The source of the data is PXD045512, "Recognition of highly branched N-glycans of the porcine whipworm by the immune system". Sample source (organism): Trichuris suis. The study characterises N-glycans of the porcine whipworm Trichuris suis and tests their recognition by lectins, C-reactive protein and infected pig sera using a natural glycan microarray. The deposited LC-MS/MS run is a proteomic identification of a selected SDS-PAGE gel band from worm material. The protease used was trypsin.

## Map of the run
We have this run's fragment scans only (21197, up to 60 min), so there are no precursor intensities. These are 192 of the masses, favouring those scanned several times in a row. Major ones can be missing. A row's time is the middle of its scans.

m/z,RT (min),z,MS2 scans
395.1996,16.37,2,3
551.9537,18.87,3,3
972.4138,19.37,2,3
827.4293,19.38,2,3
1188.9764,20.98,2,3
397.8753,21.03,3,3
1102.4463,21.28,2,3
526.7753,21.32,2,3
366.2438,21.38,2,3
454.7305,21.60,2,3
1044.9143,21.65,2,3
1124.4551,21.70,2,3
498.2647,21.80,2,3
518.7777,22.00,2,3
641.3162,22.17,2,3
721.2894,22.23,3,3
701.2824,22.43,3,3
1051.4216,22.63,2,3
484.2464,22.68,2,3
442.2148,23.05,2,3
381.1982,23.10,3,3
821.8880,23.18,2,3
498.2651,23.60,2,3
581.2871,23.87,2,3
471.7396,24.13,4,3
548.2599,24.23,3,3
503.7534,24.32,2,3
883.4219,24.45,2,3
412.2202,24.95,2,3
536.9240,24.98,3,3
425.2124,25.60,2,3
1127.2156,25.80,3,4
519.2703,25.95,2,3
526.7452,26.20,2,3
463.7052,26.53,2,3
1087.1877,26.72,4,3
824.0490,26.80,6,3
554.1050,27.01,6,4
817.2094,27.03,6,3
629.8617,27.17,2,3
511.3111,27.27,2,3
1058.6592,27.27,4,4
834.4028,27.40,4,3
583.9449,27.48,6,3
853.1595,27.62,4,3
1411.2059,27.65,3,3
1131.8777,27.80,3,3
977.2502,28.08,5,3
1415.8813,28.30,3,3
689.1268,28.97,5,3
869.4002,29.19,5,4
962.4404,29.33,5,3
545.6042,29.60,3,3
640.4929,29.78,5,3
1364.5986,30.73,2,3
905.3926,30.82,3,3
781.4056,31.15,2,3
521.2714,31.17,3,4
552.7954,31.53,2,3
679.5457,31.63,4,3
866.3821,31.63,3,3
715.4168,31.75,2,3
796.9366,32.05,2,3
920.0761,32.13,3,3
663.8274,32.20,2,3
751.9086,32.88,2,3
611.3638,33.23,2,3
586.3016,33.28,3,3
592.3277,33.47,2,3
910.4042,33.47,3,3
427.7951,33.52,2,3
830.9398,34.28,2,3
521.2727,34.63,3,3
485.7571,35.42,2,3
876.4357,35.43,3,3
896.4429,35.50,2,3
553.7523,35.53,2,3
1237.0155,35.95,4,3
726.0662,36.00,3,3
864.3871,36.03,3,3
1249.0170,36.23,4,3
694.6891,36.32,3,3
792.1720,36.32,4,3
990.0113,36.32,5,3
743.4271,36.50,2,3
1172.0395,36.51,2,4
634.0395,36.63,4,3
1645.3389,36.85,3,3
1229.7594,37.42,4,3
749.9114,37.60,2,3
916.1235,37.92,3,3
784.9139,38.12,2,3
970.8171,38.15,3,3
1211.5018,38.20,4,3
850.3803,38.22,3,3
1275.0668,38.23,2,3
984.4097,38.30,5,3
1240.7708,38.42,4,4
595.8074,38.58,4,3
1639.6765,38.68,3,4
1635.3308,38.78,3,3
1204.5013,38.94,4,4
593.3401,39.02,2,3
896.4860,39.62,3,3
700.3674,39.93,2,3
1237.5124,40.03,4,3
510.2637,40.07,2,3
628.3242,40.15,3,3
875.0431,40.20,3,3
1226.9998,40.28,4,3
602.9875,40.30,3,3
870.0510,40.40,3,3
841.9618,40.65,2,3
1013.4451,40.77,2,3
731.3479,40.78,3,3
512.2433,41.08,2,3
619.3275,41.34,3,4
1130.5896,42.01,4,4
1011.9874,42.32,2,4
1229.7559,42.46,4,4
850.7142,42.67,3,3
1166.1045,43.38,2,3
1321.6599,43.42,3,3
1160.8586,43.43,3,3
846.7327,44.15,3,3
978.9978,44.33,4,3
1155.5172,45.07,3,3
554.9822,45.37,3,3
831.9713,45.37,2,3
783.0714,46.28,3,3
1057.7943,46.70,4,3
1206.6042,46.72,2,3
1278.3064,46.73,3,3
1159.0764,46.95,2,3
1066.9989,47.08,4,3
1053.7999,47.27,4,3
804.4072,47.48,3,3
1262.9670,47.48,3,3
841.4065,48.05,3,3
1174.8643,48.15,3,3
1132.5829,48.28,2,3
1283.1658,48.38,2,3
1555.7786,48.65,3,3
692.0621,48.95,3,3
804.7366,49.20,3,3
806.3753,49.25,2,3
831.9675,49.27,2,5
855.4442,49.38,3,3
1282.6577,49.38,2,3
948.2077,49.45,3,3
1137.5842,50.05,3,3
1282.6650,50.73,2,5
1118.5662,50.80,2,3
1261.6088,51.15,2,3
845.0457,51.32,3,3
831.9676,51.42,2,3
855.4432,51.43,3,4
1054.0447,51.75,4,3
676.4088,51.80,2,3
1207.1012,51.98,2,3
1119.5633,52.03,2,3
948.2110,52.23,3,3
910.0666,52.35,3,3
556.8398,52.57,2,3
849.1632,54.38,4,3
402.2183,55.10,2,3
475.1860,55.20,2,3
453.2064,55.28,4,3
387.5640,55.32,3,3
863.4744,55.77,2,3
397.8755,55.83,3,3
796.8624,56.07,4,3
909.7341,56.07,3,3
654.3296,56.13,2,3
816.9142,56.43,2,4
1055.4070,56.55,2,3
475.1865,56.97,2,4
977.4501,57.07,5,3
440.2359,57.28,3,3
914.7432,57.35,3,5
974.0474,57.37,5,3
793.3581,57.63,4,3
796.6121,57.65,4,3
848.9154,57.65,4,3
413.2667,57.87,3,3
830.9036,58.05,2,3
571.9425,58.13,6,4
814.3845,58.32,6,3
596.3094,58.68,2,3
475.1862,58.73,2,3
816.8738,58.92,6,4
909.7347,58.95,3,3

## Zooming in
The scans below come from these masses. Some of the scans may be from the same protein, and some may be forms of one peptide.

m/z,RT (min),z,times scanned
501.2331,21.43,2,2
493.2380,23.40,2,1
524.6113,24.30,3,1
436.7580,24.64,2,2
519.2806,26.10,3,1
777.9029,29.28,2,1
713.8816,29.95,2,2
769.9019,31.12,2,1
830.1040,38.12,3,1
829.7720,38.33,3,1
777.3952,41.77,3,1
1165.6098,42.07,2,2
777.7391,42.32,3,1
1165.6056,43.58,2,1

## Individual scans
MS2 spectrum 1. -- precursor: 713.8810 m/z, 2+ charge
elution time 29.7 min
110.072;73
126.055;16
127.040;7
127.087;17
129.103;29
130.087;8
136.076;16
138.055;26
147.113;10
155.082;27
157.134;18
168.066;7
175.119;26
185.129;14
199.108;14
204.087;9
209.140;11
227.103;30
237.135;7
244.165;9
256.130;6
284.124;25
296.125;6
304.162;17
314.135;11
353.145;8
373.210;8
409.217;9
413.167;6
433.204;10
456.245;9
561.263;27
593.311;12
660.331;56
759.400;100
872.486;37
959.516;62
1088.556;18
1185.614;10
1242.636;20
Labelled peaks:
127.09	internal GP-CO
155.08	internal GP
157.13	a2
175.12	y1
185.13	b2
199.11	internal PE-CO
227.10	internal PE
284.12	internal GPE
296.13	internal PES-H2O
304.16	y2
314.14	internal PES
433.20	y3
456.25	internal VVQE
561.26	y4
593.31	y10++
660.33	y5
759.40	y6
872.49	y7
959.52	y8
1088.56	y9
1185.61	y10
1242.64	y11
Match: LAGPESIVVQEER
Confidence: almost certain
Source protein: Strictosidine synthase conserved region domain-containing protein (M513_07435, A0A085NCC8)

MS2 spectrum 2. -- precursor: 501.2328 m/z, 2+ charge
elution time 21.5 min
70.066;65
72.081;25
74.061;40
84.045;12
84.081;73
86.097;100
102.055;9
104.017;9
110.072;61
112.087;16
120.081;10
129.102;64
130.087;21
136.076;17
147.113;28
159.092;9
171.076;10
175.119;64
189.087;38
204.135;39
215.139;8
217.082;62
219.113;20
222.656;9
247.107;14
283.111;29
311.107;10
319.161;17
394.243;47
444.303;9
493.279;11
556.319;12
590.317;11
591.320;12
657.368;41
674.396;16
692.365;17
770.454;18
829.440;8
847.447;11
Labelled peaks:
74.06	Imm-T
84.08	Imm-K-NH3
86.10	Imm-L/I
129.10	y1-H2O
130.09	y1-NH3
136.08	Imm-Y
147.11	y1
204.14	y2
247.11	b2-CH4SO
283.11	a2
311.11	b2
319.16	y3
590.32	y6
Match: M[Oxidation]YTGTLDGK
Confidence: almost certain
Source protein: Strictosidine synthase conserved region domain-containing protein (M513_07435, A0A085NCC8)

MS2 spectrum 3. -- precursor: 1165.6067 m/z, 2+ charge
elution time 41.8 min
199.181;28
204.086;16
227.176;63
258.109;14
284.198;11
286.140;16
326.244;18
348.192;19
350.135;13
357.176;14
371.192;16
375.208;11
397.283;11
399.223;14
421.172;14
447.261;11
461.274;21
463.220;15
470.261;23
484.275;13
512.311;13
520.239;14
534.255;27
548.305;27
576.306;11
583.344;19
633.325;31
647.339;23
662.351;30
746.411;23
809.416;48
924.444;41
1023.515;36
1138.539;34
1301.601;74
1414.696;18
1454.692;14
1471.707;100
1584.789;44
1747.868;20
Labelled peaks:
199.18	a2
227.18	b2
258.11	internal ADA
284.20	internal LVA
286.14	internal VAD
326.24	b3
348.19	internal AYL
350.14	internal DAY
357.18	internal VADA
397.28	b4
399.22	internal LVAD
421.17	internal ADAY
447.26	internal YLGI
461.27	y4
463.22	internal DAYL
512.31	b5
548.31	y5
583.34	b6
662.35	y6
746.41	b7
809.42	y7
924.44	y8
1023.52	y9
1138.54	y10
1301.60	y11
1414.70	y12
1454.69	y13-NH3
1471.71	y13
1584.79	y14
1747.87	y15
Match: ILVADAYLGIYDVDFNSNTVK
Confidence: highly likely
Source protein: Strictosidine synthase conserved region domain-containing protein (M513_07435, A0A085NCC8)

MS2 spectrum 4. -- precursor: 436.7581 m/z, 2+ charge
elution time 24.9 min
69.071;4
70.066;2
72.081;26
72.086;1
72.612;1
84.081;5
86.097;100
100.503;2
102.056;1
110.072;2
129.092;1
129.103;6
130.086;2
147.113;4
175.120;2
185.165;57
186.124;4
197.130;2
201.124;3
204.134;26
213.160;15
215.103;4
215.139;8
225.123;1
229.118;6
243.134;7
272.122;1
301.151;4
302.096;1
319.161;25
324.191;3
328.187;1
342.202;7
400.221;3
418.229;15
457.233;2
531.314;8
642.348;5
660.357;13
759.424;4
Labelled peaks:
72.08	Imm-V
84.08	Imm-K-NH3
86.10	Imm-L/I
102.06	Imm-E
129.10	y1-H2O
130.09	y1-NH3
147.11	y1
185.17	a2
186.12	y2-H2O
201.12	internal VE-CO
204.13	y2
213.16	b2
215.10	internal VD
215.14	internal EI-CO
225.12	internal EI-H2O
229.12	internal VE
243.13	internal EI
272.12	internal VDG
301.15	y3-H2O
319.16	y3
324.19	b3-H2O
328.19	internal IVD
342.20	b3
400.22	y4-H2O
418.23	y4
457.23	internal EIVD
531.31	y5
642.35	y6-H2O
660.36	y6
759.42	y7
Match: IVEIVDGK
Confidence: almost certain
Source protein: Strictosidine synthase conserved region domain-containing protein (M513_07435, A0A085NCC8)

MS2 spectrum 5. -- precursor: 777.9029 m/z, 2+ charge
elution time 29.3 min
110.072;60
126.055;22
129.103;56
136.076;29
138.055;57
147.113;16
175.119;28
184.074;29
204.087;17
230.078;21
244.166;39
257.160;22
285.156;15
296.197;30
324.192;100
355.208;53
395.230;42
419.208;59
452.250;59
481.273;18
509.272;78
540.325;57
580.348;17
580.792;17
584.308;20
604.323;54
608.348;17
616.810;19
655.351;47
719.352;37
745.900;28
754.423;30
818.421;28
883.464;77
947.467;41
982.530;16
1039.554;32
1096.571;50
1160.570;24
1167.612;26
Labelled peaks:
175.12	y1
285.16	internal VAGG
296.20	a3
324.19	b3
355.21	y3-CH4SO
395.23	b4
419.21	y3
452.25	b5
509.27	b6
540.33	y5-CH4SO
580.35	a7
580.79	y11++
604.32	y5
608.35	b7
655.35	y6-CH4SO
719.35	y6
745.90	precursor-CH4SO++
754.42	y7-CH4SO
818.42	y7
883.46	y8-CH4SO
947.47	y8
982.53	y9-CH4SO
1039.55	y10-CH4SO
1096.57	y11-CH4SO
1160.57	y11
1167.61	y12-CH4SO
Match: [Gln->pyro-Glu]-QLVAGGVEVDGKPM[Oxidation]R
Confidence: almost certain
Source protein: Strictosidine synthase conserved region domain-containing protein (M513_07435, A0A085NCC8)

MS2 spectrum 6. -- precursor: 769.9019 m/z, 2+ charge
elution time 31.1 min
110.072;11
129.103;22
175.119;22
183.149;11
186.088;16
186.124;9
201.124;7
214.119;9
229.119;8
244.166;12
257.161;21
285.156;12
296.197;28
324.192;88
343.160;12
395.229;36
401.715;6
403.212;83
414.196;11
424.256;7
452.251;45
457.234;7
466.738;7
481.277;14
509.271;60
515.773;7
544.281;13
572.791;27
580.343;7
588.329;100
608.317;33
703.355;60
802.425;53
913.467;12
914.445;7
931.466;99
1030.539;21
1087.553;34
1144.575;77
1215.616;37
Against scan 5, the neutral mass is about 16.00 Da lighter. The peaks in common include scan 5's b3, b4, b5, b6 and y1. Moved by the same mass: that scan's y3 to 403.21, y5 to 588.33, y6 to 703.36, y7 to 802.43, y8 to 931.47.
Labelled peaks:
175.12	y1
186.09	internal AGG
186.12	internal GK
201.12	internal VE-CO
214.12	internal GGV
229.12	internal VE
285.16	internal VAGG
296.20	a3
324.19	b3
343.16	internal GGVE
395.23	b4
401.72	y7++
403.21	y3
424.26	a5
452.25	b5
457.23	y8-H2O++
481.28	a6
509.27	b6
515.77	y9++
544.28	y10++
572.79	y11++
588.33	y5
608.32	y12++
703.36	y6
802.43	y7
914.45	y8-NH3
931.47	y8
1030.54	y9
1087.55	y10
1144.58	y11
1215.62	y12
Match: [Gln->pyro-Glu]-QLVAGGVEVDGKPMR
Confidence: almost certain
Source protein: Strictosidine synthase conserved region domain-containing protein (M513_07435, A0A085NCC8)

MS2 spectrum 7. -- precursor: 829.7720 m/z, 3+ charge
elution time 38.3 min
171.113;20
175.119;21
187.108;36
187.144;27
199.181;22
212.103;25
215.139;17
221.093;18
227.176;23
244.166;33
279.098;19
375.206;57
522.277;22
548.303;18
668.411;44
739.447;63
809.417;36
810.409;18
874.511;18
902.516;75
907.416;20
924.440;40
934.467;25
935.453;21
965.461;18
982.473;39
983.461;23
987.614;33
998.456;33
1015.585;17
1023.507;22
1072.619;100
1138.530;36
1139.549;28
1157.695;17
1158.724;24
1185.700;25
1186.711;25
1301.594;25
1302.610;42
Labelled peaks:
171.11	internal VA
199.18	internal IL-CO
227.18	internal IL
279.10	internal YD
548.30	y5
668.41	b6
739.45	b7
809.42	y7
874.51	a8
902.52	b8
907.42	y8-NH3
924.44	y8
1015.59	b9
1023.51	y9
1072.62	b10
1138.53	y10
1185.70	b11
1186.71	b11 13C
1301.59	y11
Match: RILVADAYLGIYDVDFNSNTVK via the M+1 peak
Confidence: almost certain
Source protein: Strictosidine synthase conserved region domain-containing protein (M513_07435, A0A085NCC8)

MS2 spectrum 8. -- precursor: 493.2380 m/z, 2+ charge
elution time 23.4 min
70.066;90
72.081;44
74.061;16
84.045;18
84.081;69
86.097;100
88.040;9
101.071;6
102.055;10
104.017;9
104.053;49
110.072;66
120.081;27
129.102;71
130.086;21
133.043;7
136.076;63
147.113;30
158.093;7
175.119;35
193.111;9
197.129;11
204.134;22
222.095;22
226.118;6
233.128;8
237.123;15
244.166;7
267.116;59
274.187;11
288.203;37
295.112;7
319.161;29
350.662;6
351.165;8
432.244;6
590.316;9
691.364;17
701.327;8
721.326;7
Compared with scan 2, this peptide measures about 15.99 Da lighter. Shared peaks include scan 2's y1, y2, y3 and y6. Shifted by that mass: scan 2's b2 to 295.11.
Labelled peaks:
74.06	Imm-T
84.08	Imm-K-NH3
86.10	Imm-L/I
88.04	Imm-D
104.05	Imm-M
129.10	y1-H2O
130.09	y1-NH3
136.08	Imm-Y
147.11	y1
204.13	y2
267.12	a2
295.11	b2
319.16	y3
432.24	y4
590.32	y6
691.36	y7
Match: MYTGTLDGK
Confidence: almost certain
Source protein: Strictosidine synthase conserved region domain-containing protein (M513_07435, A0A085NCC8)

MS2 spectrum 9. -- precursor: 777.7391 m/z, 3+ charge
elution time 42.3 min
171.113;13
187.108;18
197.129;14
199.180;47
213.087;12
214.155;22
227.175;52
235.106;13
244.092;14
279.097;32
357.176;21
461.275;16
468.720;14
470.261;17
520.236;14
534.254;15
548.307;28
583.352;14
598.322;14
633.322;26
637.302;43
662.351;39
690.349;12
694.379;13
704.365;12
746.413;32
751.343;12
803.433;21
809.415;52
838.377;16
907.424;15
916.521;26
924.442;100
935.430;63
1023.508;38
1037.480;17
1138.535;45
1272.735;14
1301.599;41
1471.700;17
Labelled peaks:
171.11	internal VA
199.18	a2
227.18	b2
235.11	internal AY
279.10	internal YD
357.18	internal VADA
461.28	y4
548.31	y5
583.35	b6
662.35	y6
746.41	b7
809.42	y7
907.42	y8-NH3
916.52	b9
924.44	y8
1023.51	y9
1138.54	y10
1301.60	y11
1471.70	y13
Match: ILVADAYLGIYDVDFNSNTVK via the M+1 peak
Confidence: almost certain
Source protein: Strictosidine synthase conserved region domain-containing protein (M513_07435, A0A085NCC8)

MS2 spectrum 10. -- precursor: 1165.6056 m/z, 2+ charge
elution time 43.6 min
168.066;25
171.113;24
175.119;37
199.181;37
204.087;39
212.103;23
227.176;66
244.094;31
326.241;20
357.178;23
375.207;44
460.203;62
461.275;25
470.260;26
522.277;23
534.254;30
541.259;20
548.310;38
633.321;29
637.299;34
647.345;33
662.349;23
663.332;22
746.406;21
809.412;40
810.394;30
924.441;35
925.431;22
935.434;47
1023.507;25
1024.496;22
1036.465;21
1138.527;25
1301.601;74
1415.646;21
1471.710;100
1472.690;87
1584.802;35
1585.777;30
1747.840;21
The same precursor as scan 3, but 2 min later. The peaks in common include scan 3's y7, y8, y9, y10, y11, y13, y14 and y15.
Labelled peaks:
171.11	internal VA
199.18	a2
227.18	b2
326.24	b3
357.18	internal VADA
461.28	y4
548.31	y5
662.35	y6
746.41	b7
809.41	y7
924.44	y8
1023.51	y9
1138.53	y10
1301.60	y11
1471.71	y13
1584.80	y14
1747.84	y15
Match: ILVADAYLGIYDVDFNSNTVK
Confidence: almost certain
Source protein: Strictosidine synthase conserved region domain-containing protein (M513_07435, A0A085NCC8)

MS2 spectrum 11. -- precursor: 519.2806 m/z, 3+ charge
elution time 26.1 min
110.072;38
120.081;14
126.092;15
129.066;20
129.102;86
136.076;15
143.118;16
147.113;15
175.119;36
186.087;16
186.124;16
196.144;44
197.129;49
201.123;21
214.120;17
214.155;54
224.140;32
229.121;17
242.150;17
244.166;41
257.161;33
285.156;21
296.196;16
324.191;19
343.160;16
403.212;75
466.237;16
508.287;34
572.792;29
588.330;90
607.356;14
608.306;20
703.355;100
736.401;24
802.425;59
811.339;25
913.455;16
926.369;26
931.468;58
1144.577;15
Against scan 6, the neutral mass is about 17.03 Da heavier. The peaks in common include that scan's y3, y5, y6, y7, y8, y11, y11++ and y12++.
Labelled peaks:
129.07	internal AG
175.12	y1
186.09	internal AGG
186.12	internal GK
201.12	internal VE-CO
214.12	internal GGV
214.16	a2
224.14	b2-H2O
229.12	internal VE
242.15	b2
285.16	internal VAGG
324.19	b3-NH3
343.16	internal GGVE
403.21	y3
466.24	y8++
508.29	b6-H2O
572.79	y11++
588.33	y5
607.36	b7-H2O
608.31	y12++
703.36	y6
736.40	b8-H2O
802.43	y7
913.46	y8-H2O
931.47	y8
1144.58	y11
Match: QLVAGGVEVDGKPMR
Confidence: almost certain
Source protein: Strictosidine synthase conserved region domain-containing protein (M513_07435, A0A085NCC8)

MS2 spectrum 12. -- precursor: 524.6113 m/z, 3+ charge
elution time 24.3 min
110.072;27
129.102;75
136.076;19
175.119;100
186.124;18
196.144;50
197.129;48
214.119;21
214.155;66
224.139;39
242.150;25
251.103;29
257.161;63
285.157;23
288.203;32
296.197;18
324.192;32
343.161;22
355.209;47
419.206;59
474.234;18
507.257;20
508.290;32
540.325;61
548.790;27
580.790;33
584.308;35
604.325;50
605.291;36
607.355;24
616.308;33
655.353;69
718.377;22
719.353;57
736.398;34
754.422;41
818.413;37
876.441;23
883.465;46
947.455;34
Relative to scan 11, the neutral mass is about 15.99 Da heavier. Shared peaks include that scan's b2 and y1. Moved by the same mass: that scan's y3 to 419.21, y5 to 604.33, y6 to 719.35, y7 to 818.41, y8 to 947.46.
Labelled peaks:
175.12	y1
186.12	internal GK
214.12	internal GGV
214.16	a2
224.14	b2-H2O
242.15	b2
285.16	internal VAGG
324.19	b3-NH3
343.16	internal GGVE
355.21	y3-CH4SO
419.21	y3
474.23	y8++
508.29	b6-H2O
540.33	y5-CH4SO
548.79	y11-CH4SO++
580.79	y11++
584.31	y12-CH4SO++
604.33	y5
607.36	b7-H2O
616.31	y12++
655.35	y6-CH4SO
719.35	y6
736.40	b8-H2O
754.42	y7-CH4SO
818.41	y7
883.47	y8-CH4SO
947.46	y8
Match: QLVAGGVEVDGKPM[Oxidation]R
Confidence: almost certain
Source protein: Strictosidine synthase conserved region domain-containing protein (M513_07435, A0A085NCC8)

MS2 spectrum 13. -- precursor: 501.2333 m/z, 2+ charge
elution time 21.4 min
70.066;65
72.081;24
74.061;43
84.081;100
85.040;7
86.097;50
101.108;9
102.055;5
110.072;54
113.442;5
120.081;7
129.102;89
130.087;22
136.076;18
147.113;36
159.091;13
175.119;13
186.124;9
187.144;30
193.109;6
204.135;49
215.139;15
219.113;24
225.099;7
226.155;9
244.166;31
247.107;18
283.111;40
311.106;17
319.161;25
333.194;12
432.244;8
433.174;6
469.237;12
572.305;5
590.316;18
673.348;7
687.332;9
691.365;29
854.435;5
Same precursor as scan 2 and at about the same time. The peaks in common include that scan's b2, y1, y2, y3 and y6.
Labelled peaks:
74.06	Imm-T
84.08	Imm-K-NH3
86.10	Imm-L/I
101.11	Imm-K
129.10	y1-H2O
130.09	y1-NH3
136.08	Imm-Y
147.11	y1
186.12	y2-H2O
204.14	y2
247.11	b2-CH4SO
283.11	a2
311.11	b2
319.16	y3
432.24	y4
469.24	precursor-CH4SO++
572.31	y6-H2O
590.32	y6
673.35	y7-H2O
691.37	y7
854.44	y8
Match: M[Oxidation]YTGTLDGK
Confidence: almost certain
Source protein: Strictosidine synthase conserved region domain-containing protein (M513_07435, A0A085NCC8)

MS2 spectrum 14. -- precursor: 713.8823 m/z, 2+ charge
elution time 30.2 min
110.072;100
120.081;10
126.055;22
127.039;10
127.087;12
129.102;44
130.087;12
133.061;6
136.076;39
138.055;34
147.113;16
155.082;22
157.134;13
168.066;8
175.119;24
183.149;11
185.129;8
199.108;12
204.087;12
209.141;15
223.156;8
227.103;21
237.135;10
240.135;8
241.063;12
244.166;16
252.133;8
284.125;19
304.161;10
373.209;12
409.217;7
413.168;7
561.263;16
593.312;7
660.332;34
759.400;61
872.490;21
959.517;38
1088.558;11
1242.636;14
Same precursor as scan 1. Shared peaks include scan 1's y4, y5, y6, y7, y8, y9, y10++ and y11.
Labelled peaks:
157.13	a2
175.12	y1
185.13	b2
284.13	internal GPE
304.16	y2
561.26	y4
593.31	y10++
660.33	y5
759.40	y6
872.49	y7
959.52	y8
1088.56	y9
1242.64	y11
Match: LAGPESIVVQEER
Confidence: almost certain
Source protein: Strictosidine synthase conserved region domain-containing protein (M513_07435, A0A085NCC8)

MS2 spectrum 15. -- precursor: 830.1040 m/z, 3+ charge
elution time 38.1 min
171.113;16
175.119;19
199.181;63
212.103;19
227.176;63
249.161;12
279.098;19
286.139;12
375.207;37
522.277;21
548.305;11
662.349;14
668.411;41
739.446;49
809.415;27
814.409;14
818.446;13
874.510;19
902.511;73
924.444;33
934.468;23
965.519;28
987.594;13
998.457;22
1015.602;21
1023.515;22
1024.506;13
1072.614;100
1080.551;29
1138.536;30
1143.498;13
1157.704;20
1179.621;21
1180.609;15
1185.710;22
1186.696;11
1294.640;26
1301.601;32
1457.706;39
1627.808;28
Labelled peaks:
171.11	internal VA
199.18	internal IL-CO
227.18	internal IL
279.10	internal YD
286.14	internal VAD
548.31	y5
662.35	y6
668.41	b6
739.45	b7
809.42	y7
874.51	a8
902.51	b8
924.44	y8
987.59	a9
1015.60	b9
1023.52	y9
1072.61	b10
1138.54	y10
1157.70	a11
1185.71	b11
1301.60	y11
Match: RILVADAYLGIYDVDFNSNTVK via the M+2 peak
Confidence: almost certain
Source protein: Strictosidine synthase conserved region domain-containing protein (M513_07435, A0A085NCC8)

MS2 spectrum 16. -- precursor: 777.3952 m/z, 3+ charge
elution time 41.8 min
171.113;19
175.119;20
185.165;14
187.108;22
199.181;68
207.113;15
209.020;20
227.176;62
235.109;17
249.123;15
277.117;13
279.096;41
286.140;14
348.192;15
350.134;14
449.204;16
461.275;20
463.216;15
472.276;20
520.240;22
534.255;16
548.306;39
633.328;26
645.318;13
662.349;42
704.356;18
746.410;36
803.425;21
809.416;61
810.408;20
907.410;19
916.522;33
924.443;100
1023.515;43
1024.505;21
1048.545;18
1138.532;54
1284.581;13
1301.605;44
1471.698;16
The same neutral mass as scan 10, in a different charge state, but 2 min earlier. The peaks in common include scan 10's y5, y6, y7, y8, y9, y10, y11 and y13.
Labelled peaks:
171.11	internal VA
199.18	a2
207.11	internal AY-CO
227.18	b2
235.11	internal AY
279.10	internal YD
286.14	internal VAD
348.19	internal AYL
350.13	internal DAY
449.20	internal GIYD
461.28	y4
548.31	y5
645.32	y6-NH3
662.35	y6
746.41	b7
809.42	y7
907.41	y8-NH3
916.52	b9
924.44	y8
1023.52	y9
1138.53	y10
1284.58	y11-NH3
1301.61	y11
1471.70	y13
Match: ILVADAYLGIYDVDFNSNTVK
Confidence: highly likely
Source protein: Strictosidine synthase conserved region domain-containing protein (M513_07435, A0A085NCC8)

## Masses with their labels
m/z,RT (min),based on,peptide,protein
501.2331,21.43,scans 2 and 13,M[Oxidation]YTGTLDGK,Strictosidine synthase conserved region domain-containing protein (A0A085NCC8)
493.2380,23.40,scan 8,MYTGTLDGK,Strictosidine synthase conserved region domain-containing protein (A0A085NCC8)
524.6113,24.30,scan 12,QLVAGGVEVDGKPM[Oxidation]R,Strictosidine synthase conserved region domain-containing protein (A0A085NCC8)
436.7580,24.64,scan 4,IVEIVDGK,Strictosidine synthase conserved region domain-containing protein (A0A085NCC8)
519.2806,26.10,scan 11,QLVAGGVEVDGKPMR,Strictosidine synthase conserved region domain-containing protein (A0A085NCC8)
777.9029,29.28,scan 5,[Gln->pyro-Glu]-QLVAGGVEVDGKPM[Oxidation]R,Strictosidine synthase conserved region domain-containing protein (A0A085NCC8)
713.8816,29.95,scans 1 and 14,LAGPESIVVQEER,Strictosidine synthase conserved region domain-containing protein (A0A085NCC8)
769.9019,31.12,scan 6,[Gln->pyro-Glu]-QLVAGGVEVDGKPMR,Strictosidine synthase conserved region domain-containing protein (A0A085NCC8)
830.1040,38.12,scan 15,RILVADAYLGIYDVDFNSNTVK via the M+2 peak,Strictosidine synthase conserved region domain-containing protein (A0A085NCC8)
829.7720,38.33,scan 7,RILVADAYLGIYDVDFNSNTVK via the M+1 peak,Strictosidine synthase conserved region domain-containing protein (A0A085NCC8)
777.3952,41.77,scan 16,ILVADAYLGIYDVDFNSNTVK,Strictosidine synthase conserved region domain-containing protein (A0A085NCC8)
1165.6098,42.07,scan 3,ILVADAYLGIYDVDFNSNTVK,Strictosidine synthase conserved region domain-containing protein (A0A085NCC8)
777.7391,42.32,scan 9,ILVADAYLGIYDVDFNSNTVK via the M+1 peak,Strictosidine synthase conserved region domain-containing protein (A0A085NCC8)
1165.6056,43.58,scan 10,ILVADAYLGIYDVDFNSNTVK,Strictosidine synthase conserved region domain-containing protein (A0A085NCC8)

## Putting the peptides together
- Scans 1, 2, 3, 4, 5, 6, 7, 8, 9, 10, 11, 12, 13, 14, 15 and 16: 6 peptides of Strictosidine synthase conserved region domain-containing protein (M513_07435, A0A085NCC8). These scans cover residues 100-129 and 163-199 of its 660 residues.